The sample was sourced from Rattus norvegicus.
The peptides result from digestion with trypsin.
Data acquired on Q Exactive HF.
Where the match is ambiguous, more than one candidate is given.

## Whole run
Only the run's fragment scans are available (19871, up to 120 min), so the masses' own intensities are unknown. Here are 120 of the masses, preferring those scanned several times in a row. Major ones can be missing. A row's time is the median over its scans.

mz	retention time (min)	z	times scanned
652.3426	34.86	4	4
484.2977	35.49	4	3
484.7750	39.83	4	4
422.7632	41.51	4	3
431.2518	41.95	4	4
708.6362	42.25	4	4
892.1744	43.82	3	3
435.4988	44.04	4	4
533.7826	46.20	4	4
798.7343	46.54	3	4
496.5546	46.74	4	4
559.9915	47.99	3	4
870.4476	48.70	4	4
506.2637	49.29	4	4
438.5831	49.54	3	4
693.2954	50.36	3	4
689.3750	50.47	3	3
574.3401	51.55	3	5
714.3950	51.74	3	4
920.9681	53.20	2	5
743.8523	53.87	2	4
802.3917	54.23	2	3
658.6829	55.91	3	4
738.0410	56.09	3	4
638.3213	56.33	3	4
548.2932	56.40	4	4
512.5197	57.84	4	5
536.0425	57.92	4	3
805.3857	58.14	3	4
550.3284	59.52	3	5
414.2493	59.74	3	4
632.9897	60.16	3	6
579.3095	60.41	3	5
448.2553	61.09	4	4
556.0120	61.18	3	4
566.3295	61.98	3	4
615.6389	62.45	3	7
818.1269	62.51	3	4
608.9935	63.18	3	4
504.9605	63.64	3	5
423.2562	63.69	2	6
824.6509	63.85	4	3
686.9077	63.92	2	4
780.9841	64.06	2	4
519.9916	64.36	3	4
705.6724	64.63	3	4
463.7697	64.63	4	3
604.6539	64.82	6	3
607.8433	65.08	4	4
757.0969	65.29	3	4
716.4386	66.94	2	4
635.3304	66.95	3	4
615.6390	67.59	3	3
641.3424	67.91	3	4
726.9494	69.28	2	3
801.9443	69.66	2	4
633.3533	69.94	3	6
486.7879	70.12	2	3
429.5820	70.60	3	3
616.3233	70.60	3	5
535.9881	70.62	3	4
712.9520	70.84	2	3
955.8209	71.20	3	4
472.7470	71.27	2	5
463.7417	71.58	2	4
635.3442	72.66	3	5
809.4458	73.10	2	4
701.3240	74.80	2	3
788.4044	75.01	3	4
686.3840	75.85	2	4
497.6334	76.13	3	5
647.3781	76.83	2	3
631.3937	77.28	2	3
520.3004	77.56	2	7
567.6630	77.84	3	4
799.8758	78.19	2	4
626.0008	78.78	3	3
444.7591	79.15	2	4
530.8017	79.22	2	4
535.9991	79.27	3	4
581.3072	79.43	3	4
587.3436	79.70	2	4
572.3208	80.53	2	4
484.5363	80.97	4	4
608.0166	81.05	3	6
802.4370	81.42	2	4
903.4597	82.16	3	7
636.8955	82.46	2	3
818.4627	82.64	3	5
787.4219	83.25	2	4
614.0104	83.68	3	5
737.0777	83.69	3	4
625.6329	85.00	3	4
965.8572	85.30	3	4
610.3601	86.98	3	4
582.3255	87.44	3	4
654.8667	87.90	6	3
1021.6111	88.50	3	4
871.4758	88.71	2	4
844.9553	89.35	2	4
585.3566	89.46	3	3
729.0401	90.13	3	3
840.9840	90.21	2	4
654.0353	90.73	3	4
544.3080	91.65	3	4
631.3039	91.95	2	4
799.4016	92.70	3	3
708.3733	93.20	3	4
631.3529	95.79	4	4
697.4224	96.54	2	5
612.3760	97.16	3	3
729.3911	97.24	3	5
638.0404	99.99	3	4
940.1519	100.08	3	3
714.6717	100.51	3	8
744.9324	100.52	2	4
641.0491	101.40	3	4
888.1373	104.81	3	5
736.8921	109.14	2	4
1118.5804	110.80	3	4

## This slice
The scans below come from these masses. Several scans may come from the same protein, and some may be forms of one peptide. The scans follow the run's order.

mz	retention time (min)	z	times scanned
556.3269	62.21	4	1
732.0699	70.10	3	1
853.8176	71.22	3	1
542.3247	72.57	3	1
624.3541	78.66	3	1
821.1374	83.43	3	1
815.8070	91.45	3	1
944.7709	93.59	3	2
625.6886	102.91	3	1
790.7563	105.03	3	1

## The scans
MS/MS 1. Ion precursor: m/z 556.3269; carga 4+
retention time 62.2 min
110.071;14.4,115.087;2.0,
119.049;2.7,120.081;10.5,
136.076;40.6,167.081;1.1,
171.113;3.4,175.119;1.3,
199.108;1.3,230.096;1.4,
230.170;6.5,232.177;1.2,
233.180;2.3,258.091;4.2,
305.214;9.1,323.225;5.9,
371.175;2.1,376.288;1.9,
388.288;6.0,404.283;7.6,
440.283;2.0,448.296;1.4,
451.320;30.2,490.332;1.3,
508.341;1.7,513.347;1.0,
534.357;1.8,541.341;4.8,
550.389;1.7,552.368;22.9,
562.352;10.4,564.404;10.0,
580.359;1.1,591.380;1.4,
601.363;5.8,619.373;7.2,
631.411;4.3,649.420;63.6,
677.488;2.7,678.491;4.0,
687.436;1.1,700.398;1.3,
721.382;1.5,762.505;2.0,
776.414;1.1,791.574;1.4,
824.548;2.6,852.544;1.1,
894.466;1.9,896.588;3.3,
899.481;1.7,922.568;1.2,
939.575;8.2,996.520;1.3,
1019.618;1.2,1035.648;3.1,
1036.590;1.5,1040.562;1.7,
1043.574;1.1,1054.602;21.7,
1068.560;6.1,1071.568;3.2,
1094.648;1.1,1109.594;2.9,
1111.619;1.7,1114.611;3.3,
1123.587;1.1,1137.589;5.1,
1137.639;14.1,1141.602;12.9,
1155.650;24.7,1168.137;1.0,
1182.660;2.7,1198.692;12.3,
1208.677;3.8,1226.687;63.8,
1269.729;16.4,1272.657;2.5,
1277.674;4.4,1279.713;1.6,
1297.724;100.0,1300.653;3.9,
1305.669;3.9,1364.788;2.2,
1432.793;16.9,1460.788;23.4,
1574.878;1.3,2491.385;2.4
Best hit: (+304.21)-SK(+304.21)DDTAAYLPTK(+304.21) (prob. 99%)
Interpreted peaks: 451.320 -> y1 | 552.368 -> y2 | 649.420 -> y3 | 762.505 -> y4 | 824.548 -> b2 | 939.575 -> b3 | 1054.602 -> b4 | 1155.650 -> b5 | 1226.687 -> b6 | 1297.724 -> b7 | 1460.788 -> b8 | 534.357 -> y2-18 | 631.411 -> y3-18 | 1036.590 -> b4-18 | 1137.639 -> b5-18 | 1208.677 -> b6-18 | 1279.713 -> b7-18 | 1198.692 -> a6 | 1269.729 -> a7 | 1432.793 -> a8 | 171.113 -> internal PT-28 | 199.108 -> internal PT | 136.076 -> imm Y | 305.214 -> whole tag

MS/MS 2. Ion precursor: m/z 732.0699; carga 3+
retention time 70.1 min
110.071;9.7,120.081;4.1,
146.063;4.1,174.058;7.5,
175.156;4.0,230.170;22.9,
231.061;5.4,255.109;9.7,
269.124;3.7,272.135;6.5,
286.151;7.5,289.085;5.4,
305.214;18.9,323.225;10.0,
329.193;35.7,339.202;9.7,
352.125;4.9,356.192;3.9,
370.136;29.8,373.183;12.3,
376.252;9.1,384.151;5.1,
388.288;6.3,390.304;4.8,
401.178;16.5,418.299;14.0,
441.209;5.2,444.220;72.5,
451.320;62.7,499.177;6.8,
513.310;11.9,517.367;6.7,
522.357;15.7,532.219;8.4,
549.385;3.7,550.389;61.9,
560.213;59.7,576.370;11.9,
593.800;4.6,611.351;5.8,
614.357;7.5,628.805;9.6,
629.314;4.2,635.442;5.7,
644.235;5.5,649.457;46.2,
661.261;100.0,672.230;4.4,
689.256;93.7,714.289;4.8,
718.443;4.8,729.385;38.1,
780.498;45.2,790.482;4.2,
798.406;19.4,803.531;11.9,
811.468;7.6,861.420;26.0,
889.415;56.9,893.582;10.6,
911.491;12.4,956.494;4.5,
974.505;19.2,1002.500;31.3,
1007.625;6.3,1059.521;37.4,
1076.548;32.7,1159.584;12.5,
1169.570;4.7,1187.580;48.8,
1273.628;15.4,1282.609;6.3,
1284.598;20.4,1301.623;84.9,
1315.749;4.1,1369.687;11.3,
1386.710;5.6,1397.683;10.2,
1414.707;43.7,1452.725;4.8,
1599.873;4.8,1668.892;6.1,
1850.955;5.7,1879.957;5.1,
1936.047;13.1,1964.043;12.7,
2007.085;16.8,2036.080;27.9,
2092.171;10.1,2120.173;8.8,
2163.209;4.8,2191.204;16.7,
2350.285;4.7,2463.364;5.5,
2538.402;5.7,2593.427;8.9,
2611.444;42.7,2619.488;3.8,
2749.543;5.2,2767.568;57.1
Best hit: (+304.21)-AHTDC(+57.02)LGQNLMVVK(+304.21) (prob. 99%)
Interpreted peaks: 451.320 -> y1 | 550.389 -> y2 | 649.457 -> y3 | 780.498 -> y4 | 893.582 -> y5 | 1007.625 -> y6 | 376.252 -> b1 | 513.310 -> b2 | 614.357 -> b3 | 729.385 -> b4 | 889.415 -> b5 | 1002.500 -> b6 | 1059.521 -> b7 | 1187.580 -> b8 | 1301.623 -> b9 | 1414.707 -> b10 | 356.192 -> b4-18(2+) | 1169.570 -> b8-18 | 1284.598 -> b9-17 | 1397.683 -> b10-17 | 861.420 -> a5 | 974.505 -> a6 | 1159.584 -> a8 | 1273.628 -> a9 | 1386.710 -> a10 | 110.071 -> imm H | 305.214 -> whole tag

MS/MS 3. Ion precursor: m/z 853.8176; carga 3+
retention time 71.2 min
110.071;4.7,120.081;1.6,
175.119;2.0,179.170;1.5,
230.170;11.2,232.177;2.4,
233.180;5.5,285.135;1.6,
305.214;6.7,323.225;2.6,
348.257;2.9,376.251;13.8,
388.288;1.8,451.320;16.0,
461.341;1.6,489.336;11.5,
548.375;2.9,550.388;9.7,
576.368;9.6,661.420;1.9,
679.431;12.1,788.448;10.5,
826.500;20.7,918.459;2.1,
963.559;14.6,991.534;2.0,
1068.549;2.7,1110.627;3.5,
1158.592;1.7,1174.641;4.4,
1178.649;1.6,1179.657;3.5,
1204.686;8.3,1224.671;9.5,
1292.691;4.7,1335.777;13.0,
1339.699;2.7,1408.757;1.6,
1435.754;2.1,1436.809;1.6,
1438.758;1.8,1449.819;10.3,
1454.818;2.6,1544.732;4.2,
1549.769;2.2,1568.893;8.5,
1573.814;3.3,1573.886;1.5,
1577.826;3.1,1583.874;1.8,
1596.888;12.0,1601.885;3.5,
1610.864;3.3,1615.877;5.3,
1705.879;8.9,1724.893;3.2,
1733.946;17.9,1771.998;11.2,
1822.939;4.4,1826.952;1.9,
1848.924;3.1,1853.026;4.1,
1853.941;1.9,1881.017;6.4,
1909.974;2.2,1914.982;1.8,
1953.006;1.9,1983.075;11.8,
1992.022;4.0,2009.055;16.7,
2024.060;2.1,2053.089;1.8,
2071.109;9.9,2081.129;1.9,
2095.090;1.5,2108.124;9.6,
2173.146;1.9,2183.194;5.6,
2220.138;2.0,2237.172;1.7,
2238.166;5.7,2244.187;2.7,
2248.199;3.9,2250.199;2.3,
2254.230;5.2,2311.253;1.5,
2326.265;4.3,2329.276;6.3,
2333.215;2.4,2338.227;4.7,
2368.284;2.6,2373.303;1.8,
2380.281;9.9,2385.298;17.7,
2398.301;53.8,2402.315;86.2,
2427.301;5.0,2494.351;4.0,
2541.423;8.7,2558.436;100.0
Best hit: (+304.21)-AISPDK(+304.21)DNFHFEVK(+304.21) (prob. 99%)
Interpreted peaks: 451.320 -> y1 | 550.388 -> y2 | 679.431 -> y3 | 826.500 -> y4 | 963.559 -> y5 | 1110.627 -> y6 | 1224.671 -> y7 | 1339.699 -> y8 | 1771.998 -> y9 | 2071.109 -> y12 | 376.251 -> b1 | 489.336 -> b2 | 576.368 -> b3 | 788.448 -> b5 | 1335.777 -> b7 | 1449.819 -> b8 | 1596.888 -> b9 | 1733.946 -> b10 | 1881.017 -> b11 | 661.420 -> y3-18 | 2053.089 -> y12-18 | 348.257 -> a1 | 461.341 -> a2 | 548.375 -> a3 | 1568.893 -> a9 | 1853.026 -> a11 | 110.071 -> imm H | 120.081 -> imm F | 305.214 -> whole tag

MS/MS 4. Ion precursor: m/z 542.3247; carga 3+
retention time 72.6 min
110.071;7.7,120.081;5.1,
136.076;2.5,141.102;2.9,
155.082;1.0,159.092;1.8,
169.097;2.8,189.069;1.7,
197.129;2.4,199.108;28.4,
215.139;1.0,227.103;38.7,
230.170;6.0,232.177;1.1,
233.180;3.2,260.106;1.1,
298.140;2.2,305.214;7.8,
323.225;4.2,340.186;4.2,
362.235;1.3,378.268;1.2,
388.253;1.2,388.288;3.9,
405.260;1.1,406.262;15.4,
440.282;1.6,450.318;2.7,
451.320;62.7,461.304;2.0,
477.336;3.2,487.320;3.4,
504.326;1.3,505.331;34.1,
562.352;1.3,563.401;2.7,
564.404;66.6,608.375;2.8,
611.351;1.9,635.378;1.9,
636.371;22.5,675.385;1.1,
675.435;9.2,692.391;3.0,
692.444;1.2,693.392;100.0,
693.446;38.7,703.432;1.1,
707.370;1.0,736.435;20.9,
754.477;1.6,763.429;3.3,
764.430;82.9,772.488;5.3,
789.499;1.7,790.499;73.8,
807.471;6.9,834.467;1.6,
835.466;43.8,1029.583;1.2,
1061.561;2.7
Best hit: (+304.21)-TVMGAAPELK(+304.21) (prob. 99%)
Interpreted peaks: 451.320 -> y1 | 564.404 -> y2 | 693.446 -> y3 | 790.499 -> y4 | 406.262 -> b1 | 505.331 -> b2 | 636.371 -> b3 | 693.392 -> b4 | 764.430 -> b5 | 835.466 -> b6 | 1061.561 -> b8 | 675.435 -> y3-18 | 772.488 -> y4-18 | 487.320 -> b2-18 | 675.385 -> b4-18 | 378.268 -> a1 | 477.336 -> a2 | 608.375 -> a3 | 736.435 -> a5 | 807.471 -> a6 | 141.102 -> internal AP-28 | 169.097 -> internal AP | 189.069 -> internal MG | 199.108 -> internal PE-28 | 227.103 -> internal PE | 260.106 -> internal MGA | 298.140 -> internal APE | 340.186 -> internal PEL | 305.214 -> whole tag

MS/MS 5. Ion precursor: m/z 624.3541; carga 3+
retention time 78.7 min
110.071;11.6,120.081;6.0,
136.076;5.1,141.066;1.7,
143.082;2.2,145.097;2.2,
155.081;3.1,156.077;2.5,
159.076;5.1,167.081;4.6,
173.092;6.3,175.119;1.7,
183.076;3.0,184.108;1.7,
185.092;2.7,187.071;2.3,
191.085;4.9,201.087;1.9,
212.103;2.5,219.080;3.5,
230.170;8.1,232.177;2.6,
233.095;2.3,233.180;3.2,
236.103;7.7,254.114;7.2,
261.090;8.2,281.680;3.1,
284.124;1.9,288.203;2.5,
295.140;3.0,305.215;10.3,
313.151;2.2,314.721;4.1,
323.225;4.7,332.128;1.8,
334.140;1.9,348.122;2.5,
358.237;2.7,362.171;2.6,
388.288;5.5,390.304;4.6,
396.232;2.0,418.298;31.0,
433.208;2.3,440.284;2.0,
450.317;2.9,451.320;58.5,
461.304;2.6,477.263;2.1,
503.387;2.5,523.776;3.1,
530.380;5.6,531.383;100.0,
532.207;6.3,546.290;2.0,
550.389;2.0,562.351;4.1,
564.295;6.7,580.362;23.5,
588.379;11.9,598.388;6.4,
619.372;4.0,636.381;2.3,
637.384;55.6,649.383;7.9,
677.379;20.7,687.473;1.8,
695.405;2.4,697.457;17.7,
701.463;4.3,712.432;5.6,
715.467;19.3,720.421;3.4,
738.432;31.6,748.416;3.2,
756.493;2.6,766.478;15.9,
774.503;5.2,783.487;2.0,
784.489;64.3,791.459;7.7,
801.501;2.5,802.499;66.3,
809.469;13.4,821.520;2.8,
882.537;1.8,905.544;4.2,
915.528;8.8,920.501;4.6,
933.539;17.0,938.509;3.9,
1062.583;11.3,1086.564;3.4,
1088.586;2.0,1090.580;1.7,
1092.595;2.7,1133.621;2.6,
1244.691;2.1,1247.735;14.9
Best hit: (+304.21)-LLPSSMEATGEK(+304.21) (prob. 99%)
Interpreted peaks: 451.320 -> y1 | 580.362 -> y2 | 637.384 -> y3 | 738.432 -> y4 | 809.469 -> y5 | 938.509 -> y6 | 418.298 -> b1 | 531.383 -> b2 | 715.467 -> b4 | 802.499 -> b5 | 933.539 -> b6 | 1062.583 -> b7 | 1133.621 -> b8 | 562.351 -> y2-18 | 281.680 -> y2-18(2+) | 619.372 -> y3-18 | 720.421 -> y4-18 | 791.459 -> y5-18 | 396.232 -> y5-18(2+) | 920.501 -> y6-18 | 697.457 -> b4-18 | 784.489 -> b5-18 | 915.528 -> b6-18 | 390.304 -> a1 | 503.387 -> a2 | 687.473 -> a4 | 774.503 -> a5 | 905.544 -> a6 | 141.066 -> internal TG-18 | 145.097 -> internal AT-28 | 155.081 -> internal AT-18 | 159.076 -> internal TG | 167.081 -> internal PS-18 | 173.092 -> internal AT | 183.076 -> internal EA-18 | 185.092 -> internal PS | 187.071 -> internal GE | 191.085 -> internal SM-28 | 201.087 -> internal EA | 219.080 -> internal SM | 233.095 -> internal ME-28 | 261.090 -> internal ME | 332.128 -> internal MEA | 348.122 -> internal SME | 532.207 -> internal PSSME | 305.215 -> whole tag

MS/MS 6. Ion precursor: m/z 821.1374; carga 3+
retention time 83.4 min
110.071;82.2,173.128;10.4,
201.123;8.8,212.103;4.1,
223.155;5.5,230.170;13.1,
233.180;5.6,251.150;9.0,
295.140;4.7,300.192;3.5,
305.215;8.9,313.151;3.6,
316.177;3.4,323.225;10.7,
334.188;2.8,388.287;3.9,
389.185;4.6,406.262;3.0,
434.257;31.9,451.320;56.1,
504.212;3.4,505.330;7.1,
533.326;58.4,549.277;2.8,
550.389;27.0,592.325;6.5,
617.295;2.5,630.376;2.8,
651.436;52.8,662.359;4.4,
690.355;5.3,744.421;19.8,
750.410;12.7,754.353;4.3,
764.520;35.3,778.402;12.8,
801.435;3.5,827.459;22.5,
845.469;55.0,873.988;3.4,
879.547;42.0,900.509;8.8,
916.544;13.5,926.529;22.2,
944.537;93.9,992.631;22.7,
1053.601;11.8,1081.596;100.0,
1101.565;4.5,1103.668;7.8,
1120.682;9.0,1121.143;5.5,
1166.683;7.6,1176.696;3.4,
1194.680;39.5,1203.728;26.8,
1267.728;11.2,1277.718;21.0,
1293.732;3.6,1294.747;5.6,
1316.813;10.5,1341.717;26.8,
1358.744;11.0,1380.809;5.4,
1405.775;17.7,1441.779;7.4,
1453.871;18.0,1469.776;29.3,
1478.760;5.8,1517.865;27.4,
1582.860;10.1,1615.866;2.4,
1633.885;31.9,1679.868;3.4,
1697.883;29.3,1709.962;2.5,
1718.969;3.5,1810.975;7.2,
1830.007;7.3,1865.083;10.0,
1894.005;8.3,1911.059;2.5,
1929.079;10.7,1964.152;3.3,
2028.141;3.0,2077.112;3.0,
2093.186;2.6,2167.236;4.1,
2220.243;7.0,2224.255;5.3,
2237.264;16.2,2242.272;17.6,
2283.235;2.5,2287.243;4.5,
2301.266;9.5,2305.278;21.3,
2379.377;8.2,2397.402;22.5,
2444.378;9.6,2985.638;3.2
Best hit: (+304.21)-EVPNTVHLM(+15.99)QLDITVK(+304.21) (prob. 99%)
Interpreted peaks: 451.320 -> y1 | 550.389 -> y2 | 651.436 -> y3 | 764.520 -> y4 | 879.547 -> y5 | 992.631 -> y6 | 1120.682 -> y7 | 1267.728 -> y8 | 1380.809 -> y9 | 1517.865 -> y10 | 1929.079 -> y14 | 2028.141 -> y15 | 434.257 -> b1 | 533.326 -> b2 | 630.376 -> b3 | 744.421 -> b4 | 845.469 -> b5 | 944.537 -> b6 | 1081.596 -> b7 | 1194.680 -> b8 | 1341.717 -> b9 | 1469.776 -> b10 | 1582.860 -> b11 | 1697.883 -> b12 | 1810.975 -> b13 | 1103.668 -> y7-17 | 1203.728 -> y8-64 | 1316.813 -> y9-64 | 1453.871 -> y10-64 | 1865.083 -> y14-64 | 1911.059 -> y14-18 | 1964.152 -> y15-64 | 827.459 -> b5-18 | 926.529 -> b6-18 | 1277.718 -> b9-64 | 662.359 -> b9-18(2+) | 1405.775 -> b10-64 | 1633.885 -> b12-64 | 1679.868 -> b12-18 | 1894.005 -> b14-18 | 406.262 -> a1 | 505.330 -> a2 | 916.544 -> a6 | 1053.601 -> a7 | 1166.683 -> a8 | 1441.779 -> a10 | 173.128 -> internal TV-28 | 201.123 -> internal TV | 212.103 -> internal PN | 223.155 -> internal HL-28 | 251.150 -> internal HL | 295.140 -> internal PNT-18 | 313.151 -> internal PNT | 389.185 -> internal LM(+15.99)Q | 504.212 -> internal M(+15.99)QLD | 549.277 -> internal PNTVH | 110.071 -> imm H | 305.215 -> whole tag

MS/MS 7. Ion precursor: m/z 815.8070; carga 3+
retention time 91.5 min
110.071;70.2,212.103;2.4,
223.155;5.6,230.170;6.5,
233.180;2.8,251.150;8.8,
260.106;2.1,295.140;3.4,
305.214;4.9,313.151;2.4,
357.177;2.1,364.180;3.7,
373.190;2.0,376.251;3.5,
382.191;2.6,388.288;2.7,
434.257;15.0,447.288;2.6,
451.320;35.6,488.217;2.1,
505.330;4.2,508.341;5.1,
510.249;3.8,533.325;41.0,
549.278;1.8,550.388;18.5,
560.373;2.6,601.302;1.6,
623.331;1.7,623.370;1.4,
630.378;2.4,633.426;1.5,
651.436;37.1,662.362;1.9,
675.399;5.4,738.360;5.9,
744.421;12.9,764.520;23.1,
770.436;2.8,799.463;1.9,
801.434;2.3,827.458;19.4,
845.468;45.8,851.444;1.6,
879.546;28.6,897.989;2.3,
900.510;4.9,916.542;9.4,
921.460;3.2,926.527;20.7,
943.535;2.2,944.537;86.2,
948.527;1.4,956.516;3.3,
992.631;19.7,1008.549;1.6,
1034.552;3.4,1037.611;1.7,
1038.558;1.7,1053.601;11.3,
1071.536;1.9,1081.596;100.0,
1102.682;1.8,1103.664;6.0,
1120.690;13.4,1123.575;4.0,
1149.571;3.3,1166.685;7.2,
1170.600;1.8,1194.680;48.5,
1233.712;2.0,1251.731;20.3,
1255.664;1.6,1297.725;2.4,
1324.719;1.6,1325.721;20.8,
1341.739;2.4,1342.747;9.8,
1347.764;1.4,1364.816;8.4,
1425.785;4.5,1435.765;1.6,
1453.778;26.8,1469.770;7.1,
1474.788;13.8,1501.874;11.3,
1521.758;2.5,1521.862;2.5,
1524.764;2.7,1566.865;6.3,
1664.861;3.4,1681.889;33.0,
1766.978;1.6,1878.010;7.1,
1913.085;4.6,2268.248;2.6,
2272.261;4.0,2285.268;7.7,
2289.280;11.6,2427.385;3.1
Against scan 6, the neutral mass is about 15.99 Da lighter. Shared peaks include scan 6's b8, y1, y2, y3, y4, y5, y6 and y7. Shifted by that mass: that scan's b9 to 1325.721, b10 to 1453.778, b11 to 1566.865, b12 to 1681.889, y8 to 1251.731.
Best hit: (+304.21)-EVPNTVHLMQLDITVK(+304.21) (prob. 99%)
Interpreted peaks: 451.320 -> y1 | 550.388 -> y2 | 651.436 -> y3 | 764.520 -> y4 | 879.546 -> y5 | 992.631 -> y6 | 1120.690 -> y7 | 1251.731 -> y8 | 1364.816 -> y9 | 1501.874 -> y10 | 1913.085 -> y14 | 434.257 -> b1 | 533.325 -> b2 | 630.378 -> b3 | 744.421 -> b4 | 845.468 -> b5 | 944.537 -> b6 | 1081.596 -> b7 | 1194.680 -> b8 | 1325.721 -> b9 | 1453.778 -> b10 | 1566.865 -> b11 | 1681.889 -> b12 | 897.989 -> b13(2+) | 633.426 -> y3-18 | 1102.682 -> y7-18 | 1103.664 -> y7-17 | 1233.712 -> y8-18 | 827.458 -> b5-18 | 926.527 -> b6-18 | 1435.765 -> b10-18 | 1664.861 -> b12-17 | 1878.010 -> b14-18 | 505.330 -> a2 | 916.542 -> a6 | 1053.601 -> a7 | 1166.685 -> a8 | 1297.725 -> a9 | 1425.785 -> a10 | 212.103 -> internal PN | 223.155 -> internal HL-28 | 251.150 -> internal HL | 260.106 -> internal MQ | 295.140 -> internal PNT-18 | 313.151 -> internal PNT | 357.177 -> internal QLD | 373.190 -> internal LMQ | 382.191 -> internal HLM | 488.217 -> internal MQLD | 510.249 -> internal HLMQ | 549.278 -> internal PNTVH | 662.362 -> internal PNTVHL | 110.071 -> imm H | 305.214 -> whole tag

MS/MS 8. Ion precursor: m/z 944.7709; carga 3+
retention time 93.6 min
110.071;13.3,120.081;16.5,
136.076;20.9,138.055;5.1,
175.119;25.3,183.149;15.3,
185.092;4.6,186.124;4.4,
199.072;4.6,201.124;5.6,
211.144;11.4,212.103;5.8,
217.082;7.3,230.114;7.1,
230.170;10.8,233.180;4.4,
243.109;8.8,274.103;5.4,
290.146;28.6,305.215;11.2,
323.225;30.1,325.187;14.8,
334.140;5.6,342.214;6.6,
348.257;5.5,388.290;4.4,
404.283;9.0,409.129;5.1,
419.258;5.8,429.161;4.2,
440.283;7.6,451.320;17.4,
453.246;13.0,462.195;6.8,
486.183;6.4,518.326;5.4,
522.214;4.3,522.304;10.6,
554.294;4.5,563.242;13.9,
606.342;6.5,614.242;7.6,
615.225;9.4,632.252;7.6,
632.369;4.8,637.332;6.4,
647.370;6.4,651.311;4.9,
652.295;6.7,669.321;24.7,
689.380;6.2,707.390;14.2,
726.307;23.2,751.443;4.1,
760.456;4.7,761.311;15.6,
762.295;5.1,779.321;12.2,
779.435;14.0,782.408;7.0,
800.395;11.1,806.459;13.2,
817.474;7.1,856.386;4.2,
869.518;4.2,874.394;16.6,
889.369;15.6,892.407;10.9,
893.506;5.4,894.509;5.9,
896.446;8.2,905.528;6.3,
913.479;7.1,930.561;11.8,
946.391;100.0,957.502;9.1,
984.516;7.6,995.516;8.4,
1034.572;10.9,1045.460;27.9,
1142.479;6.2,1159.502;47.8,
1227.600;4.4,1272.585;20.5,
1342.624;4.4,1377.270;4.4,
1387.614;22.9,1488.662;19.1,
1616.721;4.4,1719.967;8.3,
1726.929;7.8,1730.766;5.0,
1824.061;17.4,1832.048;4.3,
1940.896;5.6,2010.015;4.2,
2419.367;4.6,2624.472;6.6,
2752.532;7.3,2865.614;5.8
Best hit: QTSEGEFIPLNQTDINVGYYTGDDR (prob. 99%)
Interpreted peaks: 175.119 -> y1 | 290.146 -> y2 | 462.195 -> y4 | 563.242 -> y5 | 726.307 -> y6 | 889.369 -> y7 | 946.391 -> y8 | 1045.460 -> y9 | 1159.502 -> y10 | 1272.585 -> y11 | 1387.614 -> y12 | 1488.662 -> y13 | 1616.721 -> y14 | 1730.766 -> y15 | 1940.896 -> y17 | 230.114 -> b2 | 632.252 -> b6 | 779.321 -> b7 | 892.407 -> b8 | 1142.479 -> y10-17 | 212.103 -> b2-18 | 429.161 -> b4-17 | 486.183 -> b5-17 | 614.242 -> b6-18 | 615.225 -> b6-17 | 761.311 -> b7-18 | 762.295 -> b7-17 | 874.394 -> b8-18 | 183.149 -> internal IP-28 | 199.072 -> internal SE-18 | 211.144 -> internal IP | 217.082 -> internal SE | 243.109 -> internal NQ | 274.103 -> internal SEG | 325.187 -> internal PLN | 334.140 -> internal GEF | 453.246 -> internal PLNQ | 554.294 -> internal PLNQT | 669.321 -> internal PLNQTD | 120.081 -> imm F | 136.076 -> imm Y

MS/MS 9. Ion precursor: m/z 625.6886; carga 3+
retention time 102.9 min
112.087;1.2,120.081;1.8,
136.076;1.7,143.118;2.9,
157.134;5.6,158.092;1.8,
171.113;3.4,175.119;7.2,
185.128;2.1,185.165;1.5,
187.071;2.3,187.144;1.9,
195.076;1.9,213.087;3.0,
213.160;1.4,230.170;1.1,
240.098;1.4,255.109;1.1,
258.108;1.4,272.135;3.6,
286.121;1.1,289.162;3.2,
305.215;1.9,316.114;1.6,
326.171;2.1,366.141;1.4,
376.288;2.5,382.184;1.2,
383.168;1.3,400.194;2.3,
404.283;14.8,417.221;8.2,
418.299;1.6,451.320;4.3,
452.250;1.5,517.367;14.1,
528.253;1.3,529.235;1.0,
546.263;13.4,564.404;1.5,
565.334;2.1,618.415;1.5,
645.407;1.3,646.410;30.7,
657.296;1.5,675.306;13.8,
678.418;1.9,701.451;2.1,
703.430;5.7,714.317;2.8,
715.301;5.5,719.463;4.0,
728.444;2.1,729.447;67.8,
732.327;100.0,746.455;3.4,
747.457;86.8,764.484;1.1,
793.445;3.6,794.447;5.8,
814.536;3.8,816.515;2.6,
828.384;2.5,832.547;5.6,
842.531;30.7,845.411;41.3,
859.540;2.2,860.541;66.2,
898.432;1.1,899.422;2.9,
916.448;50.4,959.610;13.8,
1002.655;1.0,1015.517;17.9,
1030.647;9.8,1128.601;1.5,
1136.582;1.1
Best hit: (+304.21)-VLETLVALGEEQNR (prob. 99%)
Interpreted peaks: 175.119 -> y1 | 289.162 -> y2 | 417.221 -> y3 | 546.263 -> y4 | 675.306 -> y5 | 732.327 -> y6 | 845.411 -> y7 | 916.448 -> y8 | 1015.517 -> y9 | 1128.601 -> y10 | 404.283 -> b1 | 517.367 -> b2 | 646.410 -> b3 | 747.457 -> b4 | 860.541 -> b5 | 959.610 -> b6 | 1030.647 -> b7 | 158.092 -> y1-17 | 272.135 -> y2-17 | 400.194 -> y3-17 | 528.253 -> y4-18 | 529.235 -> y4-17 | 657.296 -> y5-18 | 714.317 -> y6-18 | 715.301 -> y6-17 | 828.384 -> y7-17 | 898.432 -> y8-18 | 899.422 -> y8-17 | 729.447 -> b4-18 | 842.531 -> b5-18 | 376.288 -> a1 | 618.415 -> a3 | 719.463 -> a4 | 832.547 -> a5 | 1002.655 -> a7 | 143.118 -> internal VA-28 | 157.134 -> internal AL-28 | 171.113 -> internal VA | 185.128 -> internal AL | 185.165 -> internal LV-28 | 187.071 -> internal GE | 213.160 -> internal LV | 240.098 -> internal EQ-18 | 258.108 -> internal EQ | 316.114 -> internal GEE | 112.087 -> imm R-17 | 305.215 -> whole tag

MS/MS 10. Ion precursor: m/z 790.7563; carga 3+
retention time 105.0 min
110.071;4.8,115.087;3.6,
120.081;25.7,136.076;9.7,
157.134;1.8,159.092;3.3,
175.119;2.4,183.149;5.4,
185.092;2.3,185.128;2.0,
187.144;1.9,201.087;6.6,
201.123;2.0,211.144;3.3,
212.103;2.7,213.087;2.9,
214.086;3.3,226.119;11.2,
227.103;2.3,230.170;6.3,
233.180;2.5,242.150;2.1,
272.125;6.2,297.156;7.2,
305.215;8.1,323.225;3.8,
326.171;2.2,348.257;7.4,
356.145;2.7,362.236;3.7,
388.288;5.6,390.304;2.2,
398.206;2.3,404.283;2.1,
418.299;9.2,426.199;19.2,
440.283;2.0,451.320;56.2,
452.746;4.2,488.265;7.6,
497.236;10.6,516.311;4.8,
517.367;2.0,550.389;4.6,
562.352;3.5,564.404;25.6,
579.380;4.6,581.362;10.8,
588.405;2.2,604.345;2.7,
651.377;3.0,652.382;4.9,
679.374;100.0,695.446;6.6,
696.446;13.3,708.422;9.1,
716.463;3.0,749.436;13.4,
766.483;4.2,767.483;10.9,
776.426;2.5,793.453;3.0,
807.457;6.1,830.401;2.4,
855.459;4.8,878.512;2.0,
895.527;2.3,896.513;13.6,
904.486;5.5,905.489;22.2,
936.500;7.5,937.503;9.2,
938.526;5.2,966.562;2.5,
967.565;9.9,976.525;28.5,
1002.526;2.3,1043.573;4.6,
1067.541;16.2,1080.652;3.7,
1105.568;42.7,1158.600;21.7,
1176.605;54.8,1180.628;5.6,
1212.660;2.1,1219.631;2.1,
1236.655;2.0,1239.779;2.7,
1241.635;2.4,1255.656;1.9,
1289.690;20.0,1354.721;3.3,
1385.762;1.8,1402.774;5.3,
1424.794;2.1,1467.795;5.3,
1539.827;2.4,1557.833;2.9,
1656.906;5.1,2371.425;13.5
Best hit: (+304.21)-ITTEFFDPLFM(+15.99)EQK(+304.21) (prob. 99%)
Interpreted peaks: 451.320 -> y1 | 579.380 -> y2 | 708.422 -> y3 | 855.459 -> y4 | 1002.526 -> y5 | 1212.660 -> y7 | 418.299 -> b1 | 749.436 -> b4 | 896.513 -> b5 | 1043.573 -> b6 | 1158.600 -> b7 | 1255.656 -> b8 | 562.352 -> y2-17 | 938.526 -> y5-64 | 1557.833 -> y10-64 | 390.304 -> a1 | 326.171 -> internal DPL | 120.081 -> imm F | 305.215 -> whole tag

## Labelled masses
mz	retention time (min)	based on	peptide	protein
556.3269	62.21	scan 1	(+304.21)-SK(+304.21)DDTAAYLPTK(+304.21)	Heatr5b
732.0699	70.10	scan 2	(+304.21)-AHTDC(+57.02)LGQNLMVVK(+304.21)	Tnfrsf21
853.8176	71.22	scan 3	(+304.21)-AISPDK(+304.21)DNFHFEVK(+304.21)	Nnt
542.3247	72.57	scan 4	(+304.21)-TVMGAAPELK(+304.21)	Heatr5b
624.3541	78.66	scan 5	(+304.21)-LLPSSMEATGEK(+304.21)	Tnfrsf21
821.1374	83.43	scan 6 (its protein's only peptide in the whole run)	(+304.21)-EVPNTVHLM(+15.99)QLDITVK(+304.21)	Ndufa6 (rests on one peptide)
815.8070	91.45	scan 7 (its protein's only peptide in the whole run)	(+304.21)-EVPNTVHLMQLDITVK(+304.21)	Ndufa6 (rests on one peptide)
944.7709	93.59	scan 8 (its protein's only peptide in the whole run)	QTSEGEFIPLNQTDINVGYYTGDDR	Kcnj6 (rests on one peptide)
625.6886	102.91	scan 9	(+304.21)-VLETLVALGEEQNR	Heatr5b
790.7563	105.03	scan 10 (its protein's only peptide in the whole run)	(+304.21)-ITTEFFDPLFM(+15.99)EQK(+304.21)	Cldn10 (rests on one peptide)

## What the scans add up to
- Scans 1, 4 and 9: 3 peptides of HEAT repeat containing 5B (Heatr5b, A0ABK0LGW6). These scans cover residues 109-120, 1965-1978 and 2030-2039 of its 2078 residues.
- Scans 2 and 5: 2 peptides of Tumor necrosis factor receptor superfamily member 21 (Tnfrsf21, D3ZF92). These scans cover residues 188-201 and 312-323 of its 655 residues.